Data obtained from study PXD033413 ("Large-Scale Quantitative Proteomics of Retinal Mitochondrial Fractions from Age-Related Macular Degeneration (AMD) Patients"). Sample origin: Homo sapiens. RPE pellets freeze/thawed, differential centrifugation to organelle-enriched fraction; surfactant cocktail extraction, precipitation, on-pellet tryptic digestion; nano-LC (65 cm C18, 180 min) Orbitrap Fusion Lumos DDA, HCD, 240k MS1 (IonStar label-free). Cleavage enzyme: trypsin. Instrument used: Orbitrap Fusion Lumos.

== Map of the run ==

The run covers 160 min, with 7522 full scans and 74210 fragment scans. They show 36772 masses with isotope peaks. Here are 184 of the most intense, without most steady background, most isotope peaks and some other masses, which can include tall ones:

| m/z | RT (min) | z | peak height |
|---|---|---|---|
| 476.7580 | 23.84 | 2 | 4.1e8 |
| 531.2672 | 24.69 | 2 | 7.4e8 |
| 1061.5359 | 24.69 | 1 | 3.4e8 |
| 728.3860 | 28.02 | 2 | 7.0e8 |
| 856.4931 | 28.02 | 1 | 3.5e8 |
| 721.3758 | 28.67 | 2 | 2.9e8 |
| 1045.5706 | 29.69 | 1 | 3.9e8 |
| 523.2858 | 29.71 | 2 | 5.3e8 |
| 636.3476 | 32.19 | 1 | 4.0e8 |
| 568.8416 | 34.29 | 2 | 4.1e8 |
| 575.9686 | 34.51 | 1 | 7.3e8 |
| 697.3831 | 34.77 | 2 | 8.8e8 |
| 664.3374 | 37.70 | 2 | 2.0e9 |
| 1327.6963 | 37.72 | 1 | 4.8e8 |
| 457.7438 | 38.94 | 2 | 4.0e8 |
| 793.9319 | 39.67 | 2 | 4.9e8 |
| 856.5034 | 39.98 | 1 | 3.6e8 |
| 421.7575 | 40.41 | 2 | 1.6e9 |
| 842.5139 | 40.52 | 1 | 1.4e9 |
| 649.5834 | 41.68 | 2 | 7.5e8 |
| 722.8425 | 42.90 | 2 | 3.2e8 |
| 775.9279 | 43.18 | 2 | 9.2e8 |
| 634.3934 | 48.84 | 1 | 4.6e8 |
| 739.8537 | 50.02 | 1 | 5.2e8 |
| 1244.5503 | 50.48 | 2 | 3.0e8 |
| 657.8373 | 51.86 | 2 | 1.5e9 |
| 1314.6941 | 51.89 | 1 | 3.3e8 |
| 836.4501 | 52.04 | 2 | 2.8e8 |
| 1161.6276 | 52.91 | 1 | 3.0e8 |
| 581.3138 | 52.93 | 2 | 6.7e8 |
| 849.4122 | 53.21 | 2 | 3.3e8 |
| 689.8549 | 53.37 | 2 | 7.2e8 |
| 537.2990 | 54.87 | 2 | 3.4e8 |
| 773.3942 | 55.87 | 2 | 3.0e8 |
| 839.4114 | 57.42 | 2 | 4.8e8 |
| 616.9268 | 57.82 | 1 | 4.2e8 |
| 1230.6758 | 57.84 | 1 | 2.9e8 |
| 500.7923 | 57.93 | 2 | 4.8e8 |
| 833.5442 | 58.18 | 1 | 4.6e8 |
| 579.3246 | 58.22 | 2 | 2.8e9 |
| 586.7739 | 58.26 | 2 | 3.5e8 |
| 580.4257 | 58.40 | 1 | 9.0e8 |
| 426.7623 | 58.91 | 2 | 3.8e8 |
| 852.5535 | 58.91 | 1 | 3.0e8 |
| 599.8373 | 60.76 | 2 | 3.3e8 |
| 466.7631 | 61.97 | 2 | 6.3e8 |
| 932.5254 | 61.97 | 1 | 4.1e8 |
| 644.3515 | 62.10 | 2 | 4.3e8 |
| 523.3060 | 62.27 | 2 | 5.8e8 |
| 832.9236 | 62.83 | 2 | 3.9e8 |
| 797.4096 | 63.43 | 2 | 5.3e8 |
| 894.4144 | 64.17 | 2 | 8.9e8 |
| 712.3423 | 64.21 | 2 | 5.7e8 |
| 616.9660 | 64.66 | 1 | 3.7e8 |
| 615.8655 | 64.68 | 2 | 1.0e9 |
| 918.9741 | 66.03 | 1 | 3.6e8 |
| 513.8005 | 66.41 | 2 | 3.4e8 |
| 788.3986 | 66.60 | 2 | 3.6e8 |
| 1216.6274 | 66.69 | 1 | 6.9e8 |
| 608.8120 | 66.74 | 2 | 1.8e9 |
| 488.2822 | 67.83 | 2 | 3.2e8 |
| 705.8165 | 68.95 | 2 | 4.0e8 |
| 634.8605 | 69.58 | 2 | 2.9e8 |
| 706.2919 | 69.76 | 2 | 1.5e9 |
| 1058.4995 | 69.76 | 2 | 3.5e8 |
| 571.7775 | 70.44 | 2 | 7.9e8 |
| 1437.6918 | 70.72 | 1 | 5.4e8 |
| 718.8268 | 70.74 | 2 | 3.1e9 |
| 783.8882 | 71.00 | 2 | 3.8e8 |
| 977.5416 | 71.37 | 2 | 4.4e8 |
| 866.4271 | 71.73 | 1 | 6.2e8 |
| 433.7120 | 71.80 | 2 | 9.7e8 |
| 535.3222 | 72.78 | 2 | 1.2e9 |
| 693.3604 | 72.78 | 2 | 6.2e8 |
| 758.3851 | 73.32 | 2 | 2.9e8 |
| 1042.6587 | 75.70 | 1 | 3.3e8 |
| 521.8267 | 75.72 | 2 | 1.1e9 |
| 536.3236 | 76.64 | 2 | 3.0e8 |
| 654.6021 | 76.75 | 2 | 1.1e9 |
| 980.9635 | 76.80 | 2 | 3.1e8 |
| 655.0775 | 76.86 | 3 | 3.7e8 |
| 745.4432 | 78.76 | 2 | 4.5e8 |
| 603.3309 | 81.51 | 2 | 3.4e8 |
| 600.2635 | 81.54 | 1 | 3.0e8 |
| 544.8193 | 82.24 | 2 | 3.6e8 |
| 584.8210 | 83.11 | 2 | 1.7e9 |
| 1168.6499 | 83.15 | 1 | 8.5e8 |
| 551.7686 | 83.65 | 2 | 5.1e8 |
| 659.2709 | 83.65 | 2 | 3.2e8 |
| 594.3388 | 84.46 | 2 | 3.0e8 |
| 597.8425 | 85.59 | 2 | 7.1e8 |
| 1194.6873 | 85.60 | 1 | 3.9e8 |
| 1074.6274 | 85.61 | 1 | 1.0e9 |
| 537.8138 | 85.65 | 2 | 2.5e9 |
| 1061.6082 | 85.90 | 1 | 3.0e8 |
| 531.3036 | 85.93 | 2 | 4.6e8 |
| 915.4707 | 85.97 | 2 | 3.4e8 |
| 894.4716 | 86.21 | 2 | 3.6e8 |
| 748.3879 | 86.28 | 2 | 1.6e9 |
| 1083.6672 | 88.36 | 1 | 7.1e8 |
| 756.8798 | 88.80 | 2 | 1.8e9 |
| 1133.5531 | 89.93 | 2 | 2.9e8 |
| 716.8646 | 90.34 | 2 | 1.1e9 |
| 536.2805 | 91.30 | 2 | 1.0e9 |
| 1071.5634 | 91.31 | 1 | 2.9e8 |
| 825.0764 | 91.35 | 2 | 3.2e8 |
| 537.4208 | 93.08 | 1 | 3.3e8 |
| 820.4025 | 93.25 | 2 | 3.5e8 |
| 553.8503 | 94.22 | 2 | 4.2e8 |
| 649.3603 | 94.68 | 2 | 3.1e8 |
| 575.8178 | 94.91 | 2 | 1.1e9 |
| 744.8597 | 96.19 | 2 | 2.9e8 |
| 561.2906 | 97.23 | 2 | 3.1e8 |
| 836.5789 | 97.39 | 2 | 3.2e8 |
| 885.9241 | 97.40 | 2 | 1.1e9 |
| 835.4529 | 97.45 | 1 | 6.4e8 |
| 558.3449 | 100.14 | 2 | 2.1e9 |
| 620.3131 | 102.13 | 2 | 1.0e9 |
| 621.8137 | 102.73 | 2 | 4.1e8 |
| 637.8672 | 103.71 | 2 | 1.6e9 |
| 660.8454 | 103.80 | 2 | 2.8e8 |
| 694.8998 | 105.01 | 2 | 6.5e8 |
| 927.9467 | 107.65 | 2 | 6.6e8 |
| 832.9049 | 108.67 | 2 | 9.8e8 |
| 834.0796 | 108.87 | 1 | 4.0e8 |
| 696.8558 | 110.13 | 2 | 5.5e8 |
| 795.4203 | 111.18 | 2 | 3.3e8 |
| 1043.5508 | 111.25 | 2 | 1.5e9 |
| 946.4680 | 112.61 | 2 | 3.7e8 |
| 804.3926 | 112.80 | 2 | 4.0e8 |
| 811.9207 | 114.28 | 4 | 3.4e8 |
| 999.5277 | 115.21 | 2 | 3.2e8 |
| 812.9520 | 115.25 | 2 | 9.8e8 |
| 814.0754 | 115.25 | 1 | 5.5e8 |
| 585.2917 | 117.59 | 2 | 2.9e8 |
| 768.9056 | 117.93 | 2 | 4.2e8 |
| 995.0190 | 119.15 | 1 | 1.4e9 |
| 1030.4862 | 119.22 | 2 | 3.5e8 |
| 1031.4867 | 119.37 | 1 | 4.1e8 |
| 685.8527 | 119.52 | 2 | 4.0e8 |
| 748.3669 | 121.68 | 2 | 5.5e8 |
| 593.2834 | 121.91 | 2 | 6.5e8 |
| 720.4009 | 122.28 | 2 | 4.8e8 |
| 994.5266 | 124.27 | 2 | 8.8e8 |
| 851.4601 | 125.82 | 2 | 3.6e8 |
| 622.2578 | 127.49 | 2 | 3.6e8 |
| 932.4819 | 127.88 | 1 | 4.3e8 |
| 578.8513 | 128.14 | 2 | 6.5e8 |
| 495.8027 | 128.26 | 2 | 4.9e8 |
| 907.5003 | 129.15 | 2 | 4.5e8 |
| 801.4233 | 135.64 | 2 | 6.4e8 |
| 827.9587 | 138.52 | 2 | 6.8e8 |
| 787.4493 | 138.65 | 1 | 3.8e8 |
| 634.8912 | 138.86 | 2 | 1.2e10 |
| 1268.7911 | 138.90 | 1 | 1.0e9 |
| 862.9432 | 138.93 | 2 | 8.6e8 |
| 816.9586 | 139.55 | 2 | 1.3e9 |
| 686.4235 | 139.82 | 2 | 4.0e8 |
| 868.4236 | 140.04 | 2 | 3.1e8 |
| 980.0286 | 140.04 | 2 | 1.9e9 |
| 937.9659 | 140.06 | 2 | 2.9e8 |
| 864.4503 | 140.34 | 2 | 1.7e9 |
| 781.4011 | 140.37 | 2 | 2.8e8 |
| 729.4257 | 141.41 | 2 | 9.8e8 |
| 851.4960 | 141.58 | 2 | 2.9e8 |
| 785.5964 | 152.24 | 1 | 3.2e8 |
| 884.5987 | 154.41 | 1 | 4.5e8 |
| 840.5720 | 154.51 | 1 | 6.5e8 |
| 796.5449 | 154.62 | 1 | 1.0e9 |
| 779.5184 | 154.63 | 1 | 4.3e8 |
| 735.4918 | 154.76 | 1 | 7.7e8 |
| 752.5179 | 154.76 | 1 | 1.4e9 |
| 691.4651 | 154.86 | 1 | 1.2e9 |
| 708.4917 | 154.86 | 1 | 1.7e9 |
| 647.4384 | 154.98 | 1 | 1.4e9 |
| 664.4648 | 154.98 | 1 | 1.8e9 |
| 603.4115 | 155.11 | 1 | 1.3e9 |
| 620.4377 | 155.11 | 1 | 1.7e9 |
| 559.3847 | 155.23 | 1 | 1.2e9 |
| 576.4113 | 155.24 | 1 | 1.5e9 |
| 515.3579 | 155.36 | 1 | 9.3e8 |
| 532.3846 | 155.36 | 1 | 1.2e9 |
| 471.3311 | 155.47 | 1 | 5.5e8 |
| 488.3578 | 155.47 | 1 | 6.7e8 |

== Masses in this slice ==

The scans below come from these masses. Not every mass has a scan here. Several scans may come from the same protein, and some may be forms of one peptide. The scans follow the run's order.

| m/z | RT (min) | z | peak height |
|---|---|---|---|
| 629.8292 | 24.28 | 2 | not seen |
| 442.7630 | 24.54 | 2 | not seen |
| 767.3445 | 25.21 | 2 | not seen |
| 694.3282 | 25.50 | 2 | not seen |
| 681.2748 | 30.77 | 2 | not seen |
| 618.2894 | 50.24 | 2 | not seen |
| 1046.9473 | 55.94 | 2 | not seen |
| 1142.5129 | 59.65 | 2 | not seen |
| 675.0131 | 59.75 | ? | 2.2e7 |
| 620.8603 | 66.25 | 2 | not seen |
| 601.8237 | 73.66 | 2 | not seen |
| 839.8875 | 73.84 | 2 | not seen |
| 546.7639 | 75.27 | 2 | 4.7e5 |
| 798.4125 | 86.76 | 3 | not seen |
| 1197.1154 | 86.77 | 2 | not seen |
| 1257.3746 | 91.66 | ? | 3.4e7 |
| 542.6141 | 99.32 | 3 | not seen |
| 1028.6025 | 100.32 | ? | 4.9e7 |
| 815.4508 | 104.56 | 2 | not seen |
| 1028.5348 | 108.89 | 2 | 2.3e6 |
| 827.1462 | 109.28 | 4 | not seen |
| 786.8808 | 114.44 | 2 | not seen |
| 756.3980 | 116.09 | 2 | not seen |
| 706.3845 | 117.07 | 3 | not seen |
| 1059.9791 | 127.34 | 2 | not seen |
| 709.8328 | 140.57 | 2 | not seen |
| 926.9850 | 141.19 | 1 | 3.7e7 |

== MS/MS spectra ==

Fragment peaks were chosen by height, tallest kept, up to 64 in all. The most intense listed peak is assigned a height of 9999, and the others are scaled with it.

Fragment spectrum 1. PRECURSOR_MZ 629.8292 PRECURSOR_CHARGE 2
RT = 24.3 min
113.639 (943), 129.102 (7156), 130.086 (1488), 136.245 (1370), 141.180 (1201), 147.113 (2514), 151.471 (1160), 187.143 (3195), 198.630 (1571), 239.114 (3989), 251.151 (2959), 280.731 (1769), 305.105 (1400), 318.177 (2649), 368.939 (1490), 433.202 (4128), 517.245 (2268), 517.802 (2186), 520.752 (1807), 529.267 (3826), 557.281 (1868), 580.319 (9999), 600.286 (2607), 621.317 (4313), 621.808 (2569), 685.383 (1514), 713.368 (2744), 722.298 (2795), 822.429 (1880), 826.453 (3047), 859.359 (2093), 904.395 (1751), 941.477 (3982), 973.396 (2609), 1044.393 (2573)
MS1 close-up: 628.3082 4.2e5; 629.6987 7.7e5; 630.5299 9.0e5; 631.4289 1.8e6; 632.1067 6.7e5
Top candidate: KGNHYILN[+0.9840]GNK
P(correct): 0.99
Also possible: none
Protein: Isovaleryl-CoA dehydrogenase, mitochondrial (IVD, P26440)
Fragment ions:
m/z 129.102: y1-H2O
m/z 130.086: y1-NH3
m/z 147.113: y1
m/z 318.177: y3
m/z 433.202: y4
m/z 600.286: b5
m/z 621.317: parent-NH3 2+
m/z 713.368: b6
m/z 822.429: y7
m/z 826.453: b7
m/z 941.477: b8

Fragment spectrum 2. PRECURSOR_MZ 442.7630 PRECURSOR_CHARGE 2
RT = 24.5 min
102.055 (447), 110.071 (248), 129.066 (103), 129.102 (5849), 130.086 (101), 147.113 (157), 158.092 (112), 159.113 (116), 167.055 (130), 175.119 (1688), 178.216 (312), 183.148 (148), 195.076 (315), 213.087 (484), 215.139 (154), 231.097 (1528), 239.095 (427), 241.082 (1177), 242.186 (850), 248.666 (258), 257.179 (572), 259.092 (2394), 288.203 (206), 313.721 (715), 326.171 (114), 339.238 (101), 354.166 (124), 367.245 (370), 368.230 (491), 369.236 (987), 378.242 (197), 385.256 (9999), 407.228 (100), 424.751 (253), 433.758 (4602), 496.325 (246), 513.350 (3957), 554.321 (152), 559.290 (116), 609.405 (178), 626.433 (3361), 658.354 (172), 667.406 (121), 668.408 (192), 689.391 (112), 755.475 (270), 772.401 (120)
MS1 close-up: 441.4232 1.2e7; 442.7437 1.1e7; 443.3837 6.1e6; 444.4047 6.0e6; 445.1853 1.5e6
Top candidate: EEIKPIR
P(correct): 0.99
Also possible: none
Protein: Carnitine O-palmitoyltransferase 1, liver isoform (CPT1A, P50416)
Fragment ions:
m/z 102.055: a1
m/z 158.092: y1-NH3
m/z 175.119: y1
m/z 231.097: a2
m/z 241.082: b2-H2O
m/z 242.186: internal-IK
m/z 248.666: y4-NH3 2+
m/z 257.179: y4 2+
m/z 259.092: b2
m/z 288.203: y2
m/z 313.721: y5 2+
m/z 339.238: internal-IKP
m/z 354.166: b3-H2O
m/z 367.245: y3-H2O
m/z 368.230: y3-NH3
m/z 369.236: y6-H2O 2+
m/z 378.242: y6 2+
m/z 385.256: y3
m/z 433.758: parent-H2O 2+
m/z 496.325: y4-NH3
m/z 513.350: y4
m/z 609.405: y5-NH3
m/z 626.433: y5
m/z 755.475: y6

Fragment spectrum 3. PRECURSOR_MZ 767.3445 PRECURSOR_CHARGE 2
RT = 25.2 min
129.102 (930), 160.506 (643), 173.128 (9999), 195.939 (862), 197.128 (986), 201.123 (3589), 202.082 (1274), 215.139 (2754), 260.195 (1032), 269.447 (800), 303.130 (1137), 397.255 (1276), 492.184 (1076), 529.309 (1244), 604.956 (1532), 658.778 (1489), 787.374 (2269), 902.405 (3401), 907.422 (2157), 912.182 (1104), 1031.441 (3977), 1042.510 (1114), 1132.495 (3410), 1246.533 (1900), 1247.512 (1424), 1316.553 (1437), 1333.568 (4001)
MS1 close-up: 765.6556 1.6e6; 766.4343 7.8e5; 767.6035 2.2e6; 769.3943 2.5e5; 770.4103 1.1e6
Top candidate: SLSNTEDEC[+57.0215]THLK
P(correct): 0.99
Also possible: none
Protein: Sarcolemmal membrane-associated protein (SLMAP, Q14BN4)
Fragment ions:
m/z 129.102: y1-H2O
m/z 173.128: a2
m/z 201.123: b2
m/z 202.082: internal-SN
m/z 260.195: y2
m/z 303.130: internal-SNT
m/z 397.255: y3
m/z 658.778: y11-NH3 2+
m/z 787.374: y6
m/z 902.405: y7
m/z 1031.441: y8
m/z 1132.495: y9
m/z 1246.533: y10
m/z 1316.553: y11-NH3
m/z 1333.568: y11

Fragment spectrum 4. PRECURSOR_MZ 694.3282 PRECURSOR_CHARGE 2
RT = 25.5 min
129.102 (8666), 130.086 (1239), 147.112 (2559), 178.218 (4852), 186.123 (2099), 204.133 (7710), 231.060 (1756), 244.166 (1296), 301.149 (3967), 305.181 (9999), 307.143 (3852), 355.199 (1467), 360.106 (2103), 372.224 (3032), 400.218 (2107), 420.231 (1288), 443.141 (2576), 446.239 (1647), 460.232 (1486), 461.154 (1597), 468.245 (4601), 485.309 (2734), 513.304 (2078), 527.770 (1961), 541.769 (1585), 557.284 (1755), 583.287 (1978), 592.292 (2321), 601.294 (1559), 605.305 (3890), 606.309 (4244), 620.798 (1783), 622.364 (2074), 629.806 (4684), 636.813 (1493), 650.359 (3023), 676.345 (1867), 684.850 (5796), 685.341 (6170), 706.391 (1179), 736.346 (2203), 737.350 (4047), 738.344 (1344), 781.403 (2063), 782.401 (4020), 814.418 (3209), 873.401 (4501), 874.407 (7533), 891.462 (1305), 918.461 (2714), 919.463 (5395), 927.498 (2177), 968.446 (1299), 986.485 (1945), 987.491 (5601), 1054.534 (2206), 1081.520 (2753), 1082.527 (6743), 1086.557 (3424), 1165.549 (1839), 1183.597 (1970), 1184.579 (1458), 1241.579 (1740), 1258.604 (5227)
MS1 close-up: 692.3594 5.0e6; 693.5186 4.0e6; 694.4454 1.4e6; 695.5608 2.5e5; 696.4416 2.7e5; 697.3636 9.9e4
Top candidate: DDETIKEHLC[+57.0215]K
P(correct): 0.90
Also possible: none
Protein: Lipid droplet-associated hydrolase (LDAH, Q9H6V9)
Fragment ions:
m/z 129.102: y1-H2O
m/z 130.086: y1-NH3
m/z 147.112: y1
m/z 231.060: b2
m/z 307.143: y2
m/z 360.106: b3
m/z 420.231: y3
m/z 443.141: b4-H2O
m/z 461.154: b4
m/z 557.284: y4
m/z 636.813: y10 2+
m/z 814.418: y6
m/z 927.498: y7
m/z 968.446: b8
m/z 1081.520: b9
Probable co-eluting peptide: KGDVLHMHYTGK, charge 2, m/z 693.35; its peaks: b2 186.123, y2 204.133, b3 301.149, y3 305.181, b4 400.218, y4 468.245, b5 513.304, y5 605.305, b6 650.359, y6 736.346, b7 781.403, y7 873.401, b8 918.461, y8 986.485

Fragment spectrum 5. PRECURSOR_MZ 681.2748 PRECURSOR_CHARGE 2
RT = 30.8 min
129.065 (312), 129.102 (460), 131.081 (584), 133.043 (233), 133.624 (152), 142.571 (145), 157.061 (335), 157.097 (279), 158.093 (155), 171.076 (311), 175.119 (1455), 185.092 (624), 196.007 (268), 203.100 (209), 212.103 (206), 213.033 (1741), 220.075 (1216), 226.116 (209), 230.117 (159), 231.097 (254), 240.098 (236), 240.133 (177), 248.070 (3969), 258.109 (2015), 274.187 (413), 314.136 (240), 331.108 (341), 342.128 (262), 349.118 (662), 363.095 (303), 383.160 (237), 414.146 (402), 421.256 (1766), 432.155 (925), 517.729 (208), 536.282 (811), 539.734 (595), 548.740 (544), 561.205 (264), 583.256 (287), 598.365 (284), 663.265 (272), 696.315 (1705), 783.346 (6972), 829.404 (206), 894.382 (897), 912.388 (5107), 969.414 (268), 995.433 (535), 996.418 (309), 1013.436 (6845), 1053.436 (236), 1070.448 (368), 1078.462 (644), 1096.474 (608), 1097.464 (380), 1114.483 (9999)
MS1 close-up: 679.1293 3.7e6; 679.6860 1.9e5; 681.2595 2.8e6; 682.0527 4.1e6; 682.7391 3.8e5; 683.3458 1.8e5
Top candidate: SC[+57.0215]TTESC[+57.0215]DFVR
P(correct): 0.99
Also possible: none
Protein: Carnitine O-palmitoyltransferase 1, liver isoform (CPT1A, P50416)
Fragment ions:
m/z 133.043: immonium C(cam)
m/z 158.093: y1-NH3
m/z 175.119: y1
m/z 220.075: a2
m/z 231.097: internal-TE
m/z 248.070: b2
m/z 274.187: y2
m/z 331.108: b3-H2O
m/z 349.118: b3
m/z 363.095: internal-SC[+57.0215]D
m/z 421.256: y3
m/z 432.155: b4-H2O
m/z 536.282: y4
m/z 548.740: y9-H2O 2+
m/z 696.315: y5
m/z 783.346: y6
m/z 894.382: y7-H2O
m/z 912.388: y7
m/z 995.433: y8-H2O
m/z 996.418: y8-NH3
m/z 1013.436: y8
m/z 1096.474: y9-H2O
m/z 1097.464: y9-NH3
m/z 1114.483: y9

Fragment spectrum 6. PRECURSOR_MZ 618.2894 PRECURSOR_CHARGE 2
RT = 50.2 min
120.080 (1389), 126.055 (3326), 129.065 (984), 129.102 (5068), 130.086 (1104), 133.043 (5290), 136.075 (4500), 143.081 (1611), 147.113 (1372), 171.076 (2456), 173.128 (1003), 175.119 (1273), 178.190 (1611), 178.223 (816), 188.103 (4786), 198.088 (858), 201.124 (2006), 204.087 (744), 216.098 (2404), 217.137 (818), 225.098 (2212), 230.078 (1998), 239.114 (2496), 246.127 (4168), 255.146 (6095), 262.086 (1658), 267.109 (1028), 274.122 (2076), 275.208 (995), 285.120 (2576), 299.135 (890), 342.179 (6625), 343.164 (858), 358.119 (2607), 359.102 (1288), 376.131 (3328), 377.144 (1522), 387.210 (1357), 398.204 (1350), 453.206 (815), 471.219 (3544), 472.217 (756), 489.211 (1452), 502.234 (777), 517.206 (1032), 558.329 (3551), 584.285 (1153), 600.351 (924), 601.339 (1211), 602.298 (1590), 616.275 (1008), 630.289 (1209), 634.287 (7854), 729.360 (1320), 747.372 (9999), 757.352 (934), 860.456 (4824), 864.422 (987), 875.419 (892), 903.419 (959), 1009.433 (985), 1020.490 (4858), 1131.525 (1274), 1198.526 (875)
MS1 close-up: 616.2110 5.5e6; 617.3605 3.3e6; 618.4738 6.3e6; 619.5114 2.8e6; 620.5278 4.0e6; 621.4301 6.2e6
Top candidate: NTC[+57.0215]IIYESHV
P(correct): 0.99
Also possible: none
Protein: Microfibrillar-associated protein 3-like (MFAP3L, O75121)
Fragment ions:
m/z 133.043: immonium C(cam)
m/z 136.075: immonium Y
m/z 188.103: a2
m/z 198.088: b2-H2O
m/z 216.098: b2
m/z 225.098: internal-SH
m/z 246.127: internal-C[+57.0215]I-CO
m/z 255.146: y2
m/z 262.086: internal-TC[+57.0215]
m/z 274.122: internal-C[+57.0215]I
m/z 342.179: y3
m/z 358.119: b3-H2O
m/z 359.102: b3-NH3
m/z 376.131: b3
m/z 387.210: internal-C[+57.0215]II
m/z 453.206: y4-H2O
m/z 471.219: y4
m/z 489.211: b4
m/z 517.206: internal-YESH
m/z 584.285: b5-H2O
m/z 602.298: b5
m/z 616.275: y5-H2O
m/z 634.287: y5
m/z 729.360: y6-H2O
m/z 747.372: y6
m/z 860.456: y7
m/z 1020.490: y8

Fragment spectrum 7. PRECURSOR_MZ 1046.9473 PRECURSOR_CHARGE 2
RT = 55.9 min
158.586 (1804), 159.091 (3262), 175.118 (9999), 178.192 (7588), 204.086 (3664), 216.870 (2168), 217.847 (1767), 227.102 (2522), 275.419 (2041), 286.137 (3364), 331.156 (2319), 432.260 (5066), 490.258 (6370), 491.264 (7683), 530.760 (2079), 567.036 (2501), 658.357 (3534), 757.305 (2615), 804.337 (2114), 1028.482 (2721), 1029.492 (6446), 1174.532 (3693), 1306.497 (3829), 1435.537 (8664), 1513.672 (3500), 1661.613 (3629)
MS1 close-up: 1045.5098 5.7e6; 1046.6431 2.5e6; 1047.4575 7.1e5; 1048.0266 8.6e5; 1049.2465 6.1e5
Top candidate: IGDMYSHDGNTDEPEWVK
P(correct): 0.90
Also possible: none
Protein: Calumenin (CALU, O43852)
Fragment ions:
m/z 159.091: immonium W
m/z 286.137: b3
m/z 432.260: y3
m/z 658.357: y5
m/z 804.337: b7
m/z 1174.532: y10
m/z 1306.497: b12
m/z 1435.537: b13
m/z 1513.672: y13
m/z 1661.613: b15

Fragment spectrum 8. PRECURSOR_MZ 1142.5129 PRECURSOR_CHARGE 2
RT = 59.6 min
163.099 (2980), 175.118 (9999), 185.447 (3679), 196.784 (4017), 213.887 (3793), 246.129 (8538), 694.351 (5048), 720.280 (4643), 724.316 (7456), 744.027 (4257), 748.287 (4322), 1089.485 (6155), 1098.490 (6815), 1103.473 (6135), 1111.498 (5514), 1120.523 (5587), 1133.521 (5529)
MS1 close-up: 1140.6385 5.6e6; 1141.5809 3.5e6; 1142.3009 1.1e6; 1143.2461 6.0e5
Top candidate: no peptide assigned

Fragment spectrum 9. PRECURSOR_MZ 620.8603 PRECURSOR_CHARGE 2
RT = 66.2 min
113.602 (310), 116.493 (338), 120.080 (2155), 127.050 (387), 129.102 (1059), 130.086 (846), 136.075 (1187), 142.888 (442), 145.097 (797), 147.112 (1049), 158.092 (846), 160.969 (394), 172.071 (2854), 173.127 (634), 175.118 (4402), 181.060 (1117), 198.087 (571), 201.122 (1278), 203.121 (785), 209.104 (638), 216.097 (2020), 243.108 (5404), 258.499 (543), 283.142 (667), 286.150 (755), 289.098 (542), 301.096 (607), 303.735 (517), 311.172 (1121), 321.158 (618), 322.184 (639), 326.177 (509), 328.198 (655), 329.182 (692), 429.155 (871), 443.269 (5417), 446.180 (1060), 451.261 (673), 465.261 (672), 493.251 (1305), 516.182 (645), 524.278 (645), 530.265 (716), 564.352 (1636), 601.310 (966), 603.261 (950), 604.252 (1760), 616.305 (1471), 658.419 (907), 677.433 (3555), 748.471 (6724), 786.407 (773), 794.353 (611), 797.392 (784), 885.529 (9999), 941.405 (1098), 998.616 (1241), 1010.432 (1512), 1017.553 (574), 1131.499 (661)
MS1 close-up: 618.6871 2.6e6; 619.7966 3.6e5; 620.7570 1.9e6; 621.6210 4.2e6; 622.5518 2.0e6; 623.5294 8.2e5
Top candidate: GNAIHAILLYR
P(correct): 0.99
Also possible: none
Protein: Carnitine O-palmitoyltransferase 1, liver isoform (CPT1A, P50416)
Fragment ions:
m/z 136.075: immonium Y
m/z 158.092: y1-NH3
m/z 172.071: b2
m/z 175.118: y1
m/z 209.104: internal-HA
m/z 243.108: b3
m/z 321.158: y2-NH3
m/z 322.184: internal-AIH
m/z 443.269: y7 2+
m/z 451.261: y3
m/z 493.251: b5
m/z 564.352: y4
m/z 677.433: y5
m/z 748.471: y6
m/z 885.529: y7
m/z 998.616: y8

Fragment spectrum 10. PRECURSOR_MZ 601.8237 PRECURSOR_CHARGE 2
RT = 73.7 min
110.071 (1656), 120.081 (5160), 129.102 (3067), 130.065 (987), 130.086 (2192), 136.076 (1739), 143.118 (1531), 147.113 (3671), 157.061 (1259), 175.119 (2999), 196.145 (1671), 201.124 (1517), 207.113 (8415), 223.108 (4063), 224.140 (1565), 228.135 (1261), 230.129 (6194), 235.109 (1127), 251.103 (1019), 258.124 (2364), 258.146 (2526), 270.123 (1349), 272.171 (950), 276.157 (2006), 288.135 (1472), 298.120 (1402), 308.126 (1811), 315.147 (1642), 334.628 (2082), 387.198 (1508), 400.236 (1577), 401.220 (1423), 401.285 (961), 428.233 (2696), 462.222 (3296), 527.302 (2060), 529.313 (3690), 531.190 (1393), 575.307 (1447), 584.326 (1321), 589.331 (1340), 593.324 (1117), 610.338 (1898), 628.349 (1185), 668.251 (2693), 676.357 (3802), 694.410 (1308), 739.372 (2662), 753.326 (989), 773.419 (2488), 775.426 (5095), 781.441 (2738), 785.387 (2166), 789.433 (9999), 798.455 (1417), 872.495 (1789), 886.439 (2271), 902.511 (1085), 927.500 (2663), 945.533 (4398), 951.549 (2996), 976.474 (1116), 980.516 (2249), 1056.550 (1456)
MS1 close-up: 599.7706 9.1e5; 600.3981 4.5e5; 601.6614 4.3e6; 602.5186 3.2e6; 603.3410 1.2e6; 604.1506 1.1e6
Top candidate: no peptide assigned

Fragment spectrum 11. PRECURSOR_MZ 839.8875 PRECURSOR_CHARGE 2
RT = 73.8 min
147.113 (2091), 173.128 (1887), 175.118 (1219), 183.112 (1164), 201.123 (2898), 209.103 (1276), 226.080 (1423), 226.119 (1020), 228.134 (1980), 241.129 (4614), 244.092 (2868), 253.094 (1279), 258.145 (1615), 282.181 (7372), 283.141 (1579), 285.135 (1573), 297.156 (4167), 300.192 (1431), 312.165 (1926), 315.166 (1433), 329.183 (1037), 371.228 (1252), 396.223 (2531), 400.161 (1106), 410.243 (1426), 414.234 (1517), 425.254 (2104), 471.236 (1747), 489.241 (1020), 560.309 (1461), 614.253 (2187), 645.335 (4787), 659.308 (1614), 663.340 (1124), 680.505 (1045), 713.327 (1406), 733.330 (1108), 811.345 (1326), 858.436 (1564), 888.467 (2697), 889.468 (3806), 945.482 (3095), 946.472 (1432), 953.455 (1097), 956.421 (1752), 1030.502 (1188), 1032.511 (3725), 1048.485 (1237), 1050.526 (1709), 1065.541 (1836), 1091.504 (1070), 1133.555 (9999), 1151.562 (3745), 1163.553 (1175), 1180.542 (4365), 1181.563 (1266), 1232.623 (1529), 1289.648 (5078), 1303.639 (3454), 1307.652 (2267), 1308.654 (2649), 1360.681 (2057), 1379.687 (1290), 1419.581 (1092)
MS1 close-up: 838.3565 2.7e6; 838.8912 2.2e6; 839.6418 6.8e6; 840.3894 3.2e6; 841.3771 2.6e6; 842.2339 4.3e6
Top candidate: VDFHDVQDYADNIK
P(correct): 0.90
Also possible: none
Protein: Ras-related protein Rab-24 (RAB24, Q969Q5)
Fragment ions:
m/z 147.113: y1
m/z 560.309: y5
m/z 614.253: b5
m/z 659.308: y11 2+
m/z 713.327: b6
m/z 956.421: b8
m/z 1048.485: y9-NH3
m/z 1065.541: y9
m/z 1180.542: y10
m/z 1419.581: b12

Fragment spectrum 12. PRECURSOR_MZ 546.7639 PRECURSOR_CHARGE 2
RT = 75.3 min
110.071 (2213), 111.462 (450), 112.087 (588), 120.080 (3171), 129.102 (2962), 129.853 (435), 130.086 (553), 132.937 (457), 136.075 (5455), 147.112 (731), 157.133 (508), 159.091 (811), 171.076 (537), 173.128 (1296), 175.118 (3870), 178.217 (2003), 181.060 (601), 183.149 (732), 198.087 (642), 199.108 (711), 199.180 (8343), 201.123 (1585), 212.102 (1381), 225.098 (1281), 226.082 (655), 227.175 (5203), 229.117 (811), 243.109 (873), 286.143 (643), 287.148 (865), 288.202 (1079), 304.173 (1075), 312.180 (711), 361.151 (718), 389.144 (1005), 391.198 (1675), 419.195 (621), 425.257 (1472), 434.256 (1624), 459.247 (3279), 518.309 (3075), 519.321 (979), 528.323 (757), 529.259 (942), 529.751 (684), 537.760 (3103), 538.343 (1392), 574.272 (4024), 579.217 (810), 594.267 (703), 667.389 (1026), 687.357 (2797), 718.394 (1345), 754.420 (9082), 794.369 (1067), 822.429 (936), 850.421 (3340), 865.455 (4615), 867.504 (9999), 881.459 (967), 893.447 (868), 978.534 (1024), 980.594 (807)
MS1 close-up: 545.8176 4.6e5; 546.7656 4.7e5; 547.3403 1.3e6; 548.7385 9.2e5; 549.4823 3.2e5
Top candidate: QNYLDFHR
P(correct): 0.99
Also possible: none
Protein: Cytochrome c oxidase subunit 6B1 (COX6B1, P14854)
Fragment ions:
m/z 110.071: immonium H
m/z 112.087: immonium R-NH3
m/z 120.080: immonium F
m/z 136.075: immonium Y
m/z 175.118: y1
m/z 225.098: b2-H2O
m/z 226.082: b2-NH3
m/z 243.109: b2
m/z 312.180: y2
m/z 389.144: b3-NH3
m/z 391.198: internal-NYL
m/z 459.247: y3
m/z 537.760: parent-H2O 2+
m/z 574.272: y4
m/z 687.357: y5
m/z 850.421: y6

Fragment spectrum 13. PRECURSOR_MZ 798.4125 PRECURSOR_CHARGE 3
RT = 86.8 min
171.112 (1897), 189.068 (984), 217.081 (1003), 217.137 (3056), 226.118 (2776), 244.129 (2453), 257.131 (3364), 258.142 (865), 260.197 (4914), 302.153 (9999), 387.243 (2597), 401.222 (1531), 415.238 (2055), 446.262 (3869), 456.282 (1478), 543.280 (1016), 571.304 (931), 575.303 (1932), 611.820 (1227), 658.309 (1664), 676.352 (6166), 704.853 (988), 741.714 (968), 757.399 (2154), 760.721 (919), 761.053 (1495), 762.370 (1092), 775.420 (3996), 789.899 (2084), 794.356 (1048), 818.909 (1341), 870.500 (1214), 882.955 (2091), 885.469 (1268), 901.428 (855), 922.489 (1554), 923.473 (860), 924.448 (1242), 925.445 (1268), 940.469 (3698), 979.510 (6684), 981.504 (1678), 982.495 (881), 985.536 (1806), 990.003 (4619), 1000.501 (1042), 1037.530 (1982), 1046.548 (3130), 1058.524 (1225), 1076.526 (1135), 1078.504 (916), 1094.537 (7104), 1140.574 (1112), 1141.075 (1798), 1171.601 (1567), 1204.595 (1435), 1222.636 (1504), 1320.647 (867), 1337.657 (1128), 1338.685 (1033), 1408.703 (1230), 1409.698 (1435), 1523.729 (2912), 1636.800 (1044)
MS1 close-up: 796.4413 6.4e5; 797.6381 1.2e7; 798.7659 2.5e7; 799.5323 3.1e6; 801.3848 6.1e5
Top candidate: LGMIVDKIDADKDGFVTEGELK
P(correct): 0.99
Also possible: none
Protein: a variant or close relative of Calumenin (CALU, O43852)
Fragment ions:
m/z 171.112: b2
m/z 189.068: internal-GM
m/z 244.129: internal-DK
m/z 260.197: y2
m/z 302.153: b3
m/z 387.243: a4
m/z 401.222: internal-GMIV
m/z 415.238: b4
m/z 446.262: y4
m/z 456.282: internal-IVDK
m/z 575.303: y5
m/z 611.820: y11 2+
m/z 676.352: y6
m/z 704.853: y13 2+
m/z 741.714: y20 3+
m/z 760.721: y21 3+
m/z 761.053: y21 3+ 13C
m/z 762.370: y14 2+
m/z 775.420: y7
m/z 818.909: y15 2+
m/z 882.955: y16 2+
m/z 922.489: y8
m/z 940.469: y17 2+
m/z 979.510: y9
m/z 985.536: b9
m/z 990.003: y18 2+
m/z 1037.530: y19-H2O 2+
m/z 1046.548: y19 2+
m/z 1058.524: b20-H2O 2+
m/z 1076.526: y10-H2O
m/z 1094.537: y10
m/z 1140.574: y21 2+
m/z 1141.075: y21 2+ 13C
m/z 1171.601: b11
m/z 1222.636: y11
m/z 1320.647: y12-NH3
m/z 1337.657: y12
m/z 1408.703: y13
m/z 1409.698: y13 13C
m/z 1523.729: y14
m/z 1636.800: y15

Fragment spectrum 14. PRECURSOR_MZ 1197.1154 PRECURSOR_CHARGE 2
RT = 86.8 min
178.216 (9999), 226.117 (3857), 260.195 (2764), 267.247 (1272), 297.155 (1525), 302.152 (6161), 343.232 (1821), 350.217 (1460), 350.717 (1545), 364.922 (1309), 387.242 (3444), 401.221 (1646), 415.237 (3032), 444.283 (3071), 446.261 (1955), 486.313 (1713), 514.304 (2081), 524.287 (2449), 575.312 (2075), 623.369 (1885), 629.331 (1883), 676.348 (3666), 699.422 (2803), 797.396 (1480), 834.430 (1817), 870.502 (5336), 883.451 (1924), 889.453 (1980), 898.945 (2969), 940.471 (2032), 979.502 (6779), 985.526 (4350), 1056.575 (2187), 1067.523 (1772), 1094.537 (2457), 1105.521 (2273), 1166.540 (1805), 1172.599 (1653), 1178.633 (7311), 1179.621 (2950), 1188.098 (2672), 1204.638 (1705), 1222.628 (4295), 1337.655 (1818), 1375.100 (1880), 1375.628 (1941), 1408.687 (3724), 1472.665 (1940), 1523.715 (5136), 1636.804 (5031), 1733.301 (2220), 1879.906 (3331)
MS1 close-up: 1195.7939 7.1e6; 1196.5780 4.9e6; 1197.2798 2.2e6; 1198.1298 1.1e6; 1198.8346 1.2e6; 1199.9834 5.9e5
Same neutral mass as scan 13, in a different charge state and at about the same time. The peaks in common include that scan's y9, y10, y11, y12, y13, y14, y15 and y17 2+.
Top candidate: LGMIVDKIDADKDGFVTEGELK
P(correct): 0.99
Also possible: none
Protein: a variant or close relative of Calumenin (CALU, O43852)
Fragment ions:
m/z 260.195: y2
m/z 302.152: b3
m/z 387.242: a4
m/z 401.221: internal-GMIV
m/z 415.237: b4
m/z 446.261: y4
m/z 486.313: a5
m/z 514.304: b5
m/z 575.312: y5
m/z 629.331: b6
m/z 676.348: y6
m/z 870.502: b8
m/z 940.471: y17 2+
m/z 979.502: y9
m/z 985.526: b9
m/z 1056.575: b10
m/z 1067.523: b20 2+
m/z 1094.537: y10
m/z 1188.098: parent-H2O 2+
m/z 1204.638: y11-H2O
m/z 1222.628: y11
m/z 1337.655: y12
m/z 1408.687: y13
m/z 1523.715: y14
m/z 1636.804: y15
m/z 1879.906: y17

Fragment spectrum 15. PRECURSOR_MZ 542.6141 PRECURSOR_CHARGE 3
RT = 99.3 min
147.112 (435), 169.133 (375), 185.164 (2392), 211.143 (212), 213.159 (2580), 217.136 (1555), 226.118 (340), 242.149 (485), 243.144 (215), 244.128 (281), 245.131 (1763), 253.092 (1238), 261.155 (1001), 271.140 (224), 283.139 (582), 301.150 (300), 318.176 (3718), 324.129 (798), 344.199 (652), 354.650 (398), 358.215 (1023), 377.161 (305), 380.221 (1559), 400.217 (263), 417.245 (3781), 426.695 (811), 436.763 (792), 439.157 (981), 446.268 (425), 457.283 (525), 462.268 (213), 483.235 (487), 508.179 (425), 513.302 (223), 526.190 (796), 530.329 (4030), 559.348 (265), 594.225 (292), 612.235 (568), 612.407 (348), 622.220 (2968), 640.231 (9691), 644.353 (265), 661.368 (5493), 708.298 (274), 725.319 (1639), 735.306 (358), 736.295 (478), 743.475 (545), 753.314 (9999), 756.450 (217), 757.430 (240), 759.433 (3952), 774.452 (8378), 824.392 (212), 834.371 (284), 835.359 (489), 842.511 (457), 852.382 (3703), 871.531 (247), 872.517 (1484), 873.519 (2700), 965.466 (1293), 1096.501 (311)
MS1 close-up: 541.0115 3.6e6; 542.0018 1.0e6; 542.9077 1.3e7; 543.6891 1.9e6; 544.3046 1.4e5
Top candidate: DHADSNIVIMLVGNK
P(correct): 0.99
Also possible: none
Protein: Ras-related protein Rab-11B (RAB11B, Q15907) (or a close relative)
Fragment ions:
m/z 147.112: y1
m/z 185.164: internal-IV-CO
m/z 213.159: internal-IV
m/z 217.136: internal-IM-CO
m/z 243.144: y2-H2O
m/z 244.128: y2-NH3
m/z 245.131: internal-IM
m/z 253.092: b2
m/z 261.155: y2
m/z 271.140: internal-VGN
m/z 301.150: y3-NH3
m/z 318.176: y3
m/z 324.129: b3
m/z 344.199: internal-VIM
m/z 358.215: internal-IML
m/z 377.161: b7 2+
m/z 400.217: y4-NH3
m/z 417.245: y4
m/z 426.695: b8 2+
m/z 439.157: b4
m/z 457.283: internal-IVIM
m/z 483.235: b9 2+
m/z 508.179: b5-H2O
m/z 513.302: y5-NH3
m/z 526.190: b5
m/z 530.329: y5
m/z 612.235: a6
m/z 622.220: b6-H2O
m/z 640.231: b6
m/z 661.368: y6
m/z 725.319: a7
m/z 735.306: b7-H2O
m/z 753.314: b7
m/z 757.430: y7-NH3
m/z 774.452: y7
m/z 824.392: a8
m/z 834.371: b8-H2O
m/z 835.359: b8-NH3
m/z 852.382: b8
m/z 873.519: y8
m/z 965.466: b9
m/z 1096.501: b10

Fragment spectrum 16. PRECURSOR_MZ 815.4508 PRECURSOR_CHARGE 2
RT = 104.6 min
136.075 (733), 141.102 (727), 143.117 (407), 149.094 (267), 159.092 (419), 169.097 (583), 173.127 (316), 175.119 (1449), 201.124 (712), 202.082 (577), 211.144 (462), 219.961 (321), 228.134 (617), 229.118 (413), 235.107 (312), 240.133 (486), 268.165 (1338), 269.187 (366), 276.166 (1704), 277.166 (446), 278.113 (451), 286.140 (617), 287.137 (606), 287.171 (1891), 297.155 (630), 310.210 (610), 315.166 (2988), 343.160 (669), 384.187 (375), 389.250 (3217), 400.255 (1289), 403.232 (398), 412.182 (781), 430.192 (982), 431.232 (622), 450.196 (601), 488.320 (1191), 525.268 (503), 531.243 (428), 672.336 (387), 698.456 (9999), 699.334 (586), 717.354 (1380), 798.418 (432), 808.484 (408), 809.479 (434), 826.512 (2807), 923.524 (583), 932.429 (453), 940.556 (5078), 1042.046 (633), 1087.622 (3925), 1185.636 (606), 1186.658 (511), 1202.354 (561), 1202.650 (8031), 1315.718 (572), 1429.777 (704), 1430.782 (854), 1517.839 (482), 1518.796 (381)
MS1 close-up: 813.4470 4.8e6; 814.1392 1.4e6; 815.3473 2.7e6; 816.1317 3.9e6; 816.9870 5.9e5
Top candidate: LSGGIDFNQPLVITR
P(correct): 0.99
Also possible: none
Protein: Isoform 2 of PDZ and LIM domain protein 3 (PDLIM3, Q53GG5-2) (or a close relative)
Fragment ions:
m/z 173.127: a2
m/z 175.119: y1
m/z 201.124: b2
m/z 202.082: internal-SGG
m/z 211.144: internal-PL
m/z 228.134: internal-GGI
m/z 229.118: internal-ID
m/z 240.133: b3-H2O
m/z 276.166: y2
m/z 286.140: internal-GID
m/z 287.171: a4
m/z 297.155: b4-H2O
m/z 310.210: internal-PLV
m/z 315.166: b4
m/z 343.160: internal-GGID
m/z 389.250: y3
m/z 488.320: y4
m/z 525.268: b6-H2O
m/z 672.336: b7-H2O
m/z 698.456: y6
m/z 809.479: y7-NH3
m/z 826.512: y7
m/z 923.524: y8-NH3
m/z 940.556: y8
m/z 1087.622: y9
m/z 1202.650: y10
m/z 1429.777: y13
m/z 1430.782: y13 13C

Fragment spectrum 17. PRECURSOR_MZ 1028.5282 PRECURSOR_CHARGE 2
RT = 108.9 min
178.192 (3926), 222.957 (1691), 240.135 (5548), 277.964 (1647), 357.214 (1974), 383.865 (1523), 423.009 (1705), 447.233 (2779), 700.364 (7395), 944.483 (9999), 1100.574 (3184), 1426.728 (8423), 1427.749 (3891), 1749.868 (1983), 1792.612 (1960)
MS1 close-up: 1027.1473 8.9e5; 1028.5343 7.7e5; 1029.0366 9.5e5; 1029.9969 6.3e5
Top candidate: GTVVLC[+57.0215]PQTGVPFPLDNNK
P(correct): 0.90
Also possible: none
Protein: Interleukin-17 receptor B (IL17RB, Q9NRM6)
Fragment ions:
m/z 240.135: b3-H2O
m/z 357.214: b4
m/z 700.364: y6
m/z 944.483: y8
m/z 1100.574: y10
m/z 1426.728: y13

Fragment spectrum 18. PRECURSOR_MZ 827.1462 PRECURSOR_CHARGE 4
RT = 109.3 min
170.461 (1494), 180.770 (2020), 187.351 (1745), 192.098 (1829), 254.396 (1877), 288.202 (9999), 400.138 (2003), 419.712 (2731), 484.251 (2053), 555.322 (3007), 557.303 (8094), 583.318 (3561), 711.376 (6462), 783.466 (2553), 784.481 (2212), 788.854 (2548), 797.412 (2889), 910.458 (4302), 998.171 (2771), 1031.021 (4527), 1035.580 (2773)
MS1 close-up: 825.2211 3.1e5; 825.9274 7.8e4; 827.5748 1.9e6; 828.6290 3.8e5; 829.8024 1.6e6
Top candidate: REPTVQC[+57.0215]GSETGPSPEWMLQHDLIPGDLR
P(correct): 0.90
Also possible: none
Protein: Interleukin-17 receptor B (IL17RB, Q9NRM6)
Fragment ions:
m/z 288.202: y2
m/z 484.251: b4
m/z 555.322: a5
m/z 557.303: y5
m/z 583.318: b5
m/z 711.376: b6
m/z 783.466: y7
m/z 797.412: y13 2+
m/z 910.458: y15 2+
m/z 1031.021: y18 2+

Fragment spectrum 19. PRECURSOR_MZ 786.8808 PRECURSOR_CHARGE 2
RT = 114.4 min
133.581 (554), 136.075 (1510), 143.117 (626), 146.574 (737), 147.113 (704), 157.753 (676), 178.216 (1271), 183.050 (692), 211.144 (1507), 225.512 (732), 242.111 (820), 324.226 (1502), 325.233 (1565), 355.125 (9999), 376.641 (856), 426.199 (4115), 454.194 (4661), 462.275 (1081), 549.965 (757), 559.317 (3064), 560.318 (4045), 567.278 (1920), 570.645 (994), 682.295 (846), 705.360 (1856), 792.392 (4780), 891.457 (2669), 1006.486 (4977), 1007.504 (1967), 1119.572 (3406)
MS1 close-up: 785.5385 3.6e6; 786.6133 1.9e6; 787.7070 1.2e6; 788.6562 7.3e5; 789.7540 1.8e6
Top candidate: [-17.0265]-QDQVLDVSGADMLAK
P(correct): 0.99
Also possible: none
Protein: Monoacylglycerol lipase ABHD6 (ABHD6, Q9BV23)
Fragment ions:
m/z 147.113: y1
m/z 355.125: b3
m/z 426.199: a4
m/z 454.194: b4
m/z 462.275: y4
m/z 567.278: b5
m/z 705.360: y7
m/z 792.392: y8
m/z 891.457: y9
m/z 1006.486: y10
m/z 1119.572: y11

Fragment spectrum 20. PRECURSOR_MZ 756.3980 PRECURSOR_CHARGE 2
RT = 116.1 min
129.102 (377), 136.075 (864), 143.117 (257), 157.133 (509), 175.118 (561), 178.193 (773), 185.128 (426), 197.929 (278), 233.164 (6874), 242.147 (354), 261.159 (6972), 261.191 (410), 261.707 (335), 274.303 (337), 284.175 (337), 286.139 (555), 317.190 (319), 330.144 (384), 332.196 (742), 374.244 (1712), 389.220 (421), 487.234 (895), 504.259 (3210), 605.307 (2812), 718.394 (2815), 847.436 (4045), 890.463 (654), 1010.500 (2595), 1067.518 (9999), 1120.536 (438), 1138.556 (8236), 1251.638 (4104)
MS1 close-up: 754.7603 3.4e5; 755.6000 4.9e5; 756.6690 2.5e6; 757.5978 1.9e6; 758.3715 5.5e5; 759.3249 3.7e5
Top candidate: LFLAGYELTPTMR
P(correct): 0.99
Also possible: none
Protein: Vacuolar protein sorting-associated protein 26B (VPS26B, Q4G0F5)
Fragment ions:
m/z 136.075: immonium Y
m/z 157.133: internal-LA-CO
m/z 175.118: y1
m/z 185.128: internal-LA
m/z 233.164: a2
m/z 261.159: b2
m/z 332.196: internal-FLA
m/z 374.244: b3
m/z 389.220: internal-FLAG
m/z 487.234: y4-NH3
m/z 504.259: y4
m/z 605.307: y5
m/z 718.394: y6
m/z 847.436: y7
m/z 1010.500: y8
m/z 1067.518: y9
m/z 1120.536: y10-H2O
m/z 1138.556: y10
m/z 1251.638: y11

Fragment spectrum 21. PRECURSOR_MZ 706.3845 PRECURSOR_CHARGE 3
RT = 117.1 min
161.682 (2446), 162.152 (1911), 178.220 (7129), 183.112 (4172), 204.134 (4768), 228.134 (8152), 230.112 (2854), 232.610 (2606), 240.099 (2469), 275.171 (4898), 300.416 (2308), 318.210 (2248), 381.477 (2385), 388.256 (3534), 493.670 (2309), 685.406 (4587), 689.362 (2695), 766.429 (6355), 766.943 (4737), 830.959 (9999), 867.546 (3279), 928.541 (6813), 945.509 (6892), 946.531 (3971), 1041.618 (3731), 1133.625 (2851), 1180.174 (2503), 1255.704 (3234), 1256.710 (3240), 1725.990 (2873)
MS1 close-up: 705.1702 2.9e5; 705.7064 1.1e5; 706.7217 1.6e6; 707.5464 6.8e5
Top candidate: INTQEYLDVLGRPMVLAGK
P(correct): 0.99
Also possible: none
Protein: Voltage-dependent calcium channel subunit alpha-2/delta-2 (CACNA2D2, Q9NY47)
Fragment ions:
m/z 204.134: y2
m/z 228.134: b2
m/z 230.112: internal-TQ
m/z 275.171: y3
m/z 388.256: y4
m/z 766.429: y14 2+
m/z 830.959: y15 2+
m/z 928.541: y9
m/z 945.509: y17 2+
m/z 1041.618: y10
m/z 1255.704: y12
m/z 1256.710: y12 13C

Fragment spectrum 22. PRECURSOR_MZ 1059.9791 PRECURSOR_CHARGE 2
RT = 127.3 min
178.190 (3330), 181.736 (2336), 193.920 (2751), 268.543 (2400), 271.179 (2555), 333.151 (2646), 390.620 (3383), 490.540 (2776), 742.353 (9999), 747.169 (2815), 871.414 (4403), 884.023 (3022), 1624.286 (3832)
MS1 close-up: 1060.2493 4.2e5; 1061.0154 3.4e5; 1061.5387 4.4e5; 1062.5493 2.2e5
Top candidate: GSAMQDLAEVNNFPPQSWQ
P(correct): 0.60
Also possible: none
Protein: AP-1 complex subunit gamma-1 (AP1G1, O43747), if the peptide is right
Fragment ions:
m/z 333.151: y2
m/z 742.353: y6
m/z 871.414: y7-H2O

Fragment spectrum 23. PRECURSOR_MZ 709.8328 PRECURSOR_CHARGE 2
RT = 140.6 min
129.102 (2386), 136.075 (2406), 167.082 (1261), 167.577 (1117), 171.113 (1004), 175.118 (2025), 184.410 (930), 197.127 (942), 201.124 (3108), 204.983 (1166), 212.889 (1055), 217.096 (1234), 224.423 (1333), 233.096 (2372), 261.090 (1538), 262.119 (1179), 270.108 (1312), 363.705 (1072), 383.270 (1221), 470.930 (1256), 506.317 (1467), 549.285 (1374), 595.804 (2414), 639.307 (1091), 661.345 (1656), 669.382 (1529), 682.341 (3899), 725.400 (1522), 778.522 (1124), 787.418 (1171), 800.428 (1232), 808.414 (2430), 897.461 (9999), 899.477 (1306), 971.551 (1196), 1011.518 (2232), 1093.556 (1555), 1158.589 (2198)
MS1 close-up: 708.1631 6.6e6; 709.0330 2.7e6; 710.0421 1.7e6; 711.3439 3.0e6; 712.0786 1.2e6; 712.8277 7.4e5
Top candidate: EMFNPMYALFR
P(correct): 0.99
Also possible: none
Protein: E3 ubiquitin-protein ligase HUWE1 (HUWE1, Q7Z6Z7)
Fragment ions:
m/z 136.075: immonium Y
m/z 175.118: y1
m/z 233.096: a2
m/z 261.090: b2
m/z 506.317: y4
m/z 669.382: y5
m/z 800.428: y6
m/z 897.461: y7
m/z 1011.518: y8
m/z 1158.589: y9

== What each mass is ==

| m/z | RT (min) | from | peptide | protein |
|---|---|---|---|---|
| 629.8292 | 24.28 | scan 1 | KGNHYILN[+0.9840]GNK | IVD |
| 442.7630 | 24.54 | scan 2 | EEIKPIR | CPT1A |
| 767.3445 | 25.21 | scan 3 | SLSNTEDEC[+57.0215]THLK | SLMAP |
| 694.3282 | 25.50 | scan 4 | DDETIKEHLC[+57.0215]K | LDAH |
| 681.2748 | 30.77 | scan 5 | SC[+57.0215]TTESC[+57.0215]DFVR | CPT1A |
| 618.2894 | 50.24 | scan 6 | NTC[+57.0215]IIYESHV | MFAP3L |
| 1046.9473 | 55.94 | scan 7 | IGDMYSHDGNTDEPEWVK | CALU |
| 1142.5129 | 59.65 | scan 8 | not assigned | - |
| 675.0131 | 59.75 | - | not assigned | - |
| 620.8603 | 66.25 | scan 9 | GNAIHAILLYR | CPT1A |
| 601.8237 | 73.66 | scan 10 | not assigned | - |
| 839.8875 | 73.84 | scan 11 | VDFHDVQDYADNIK | RAB24 |
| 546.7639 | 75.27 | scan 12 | QNYLDFHR | COX6B1 |
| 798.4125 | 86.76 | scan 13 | LGMIVDKIDADKDGFVTEGELK | a variant or close relative of CALU |
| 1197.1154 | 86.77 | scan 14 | LGMIVDKIDADKDGFVTEGELK | a variant or close relative of CALU |
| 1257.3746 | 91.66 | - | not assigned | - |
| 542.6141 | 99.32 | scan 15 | DHADSNIVIMLVGNK | RAB11B (or a close relative) |
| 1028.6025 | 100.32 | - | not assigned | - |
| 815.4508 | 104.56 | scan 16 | LSGGIDFNQPLVITR | PDLIM3 (or a close relative) |
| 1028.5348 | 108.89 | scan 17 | GTVVLC[+57.0215]PQTGVPFPLDNNK | IL17RB |
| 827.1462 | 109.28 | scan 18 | REPTVQC[+57.0215]GSETGPSPEWMLQHDLIPGDLR | IL17RB |
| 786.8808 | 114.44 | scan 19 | [-17.0265]-QDQVLDVSGADMLAK | ABHD6 |
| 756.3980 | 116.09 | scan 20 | LFLAGYELTPTMR | VPS26B |
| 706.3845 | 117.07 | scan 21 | INTQEYLDVLGRPMVLAGK | CACNA2D2 |
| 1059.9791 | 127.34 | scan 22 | GSAMQDLAEVNNFPPQSWQ (uncertain) | AP1G1, if the peptide is right |
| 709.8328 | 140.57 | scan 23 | EMFNPMYALFR | HUWE1 |
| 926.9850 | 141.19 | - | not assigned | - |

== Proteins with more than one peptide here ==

- Scans 2, 5 and 9: 3 peptides of Carnitine O-palmitoyltransferase 1, liver isoform (CPT1A, P50416). These scans cover residues 273-283, 289-295 and 607-617 of its 773 residues.
- Scans 7, 13 and 14: 2 peptides of Calumenin (CALU, O43852) or of its close relatives.
- Scans 17 and 18: 2 peptides of Interleukin-17 receptor B (IL17RB, Q9NRM6). These scans cover residues 18-46 and 266-284 of its 502 residues.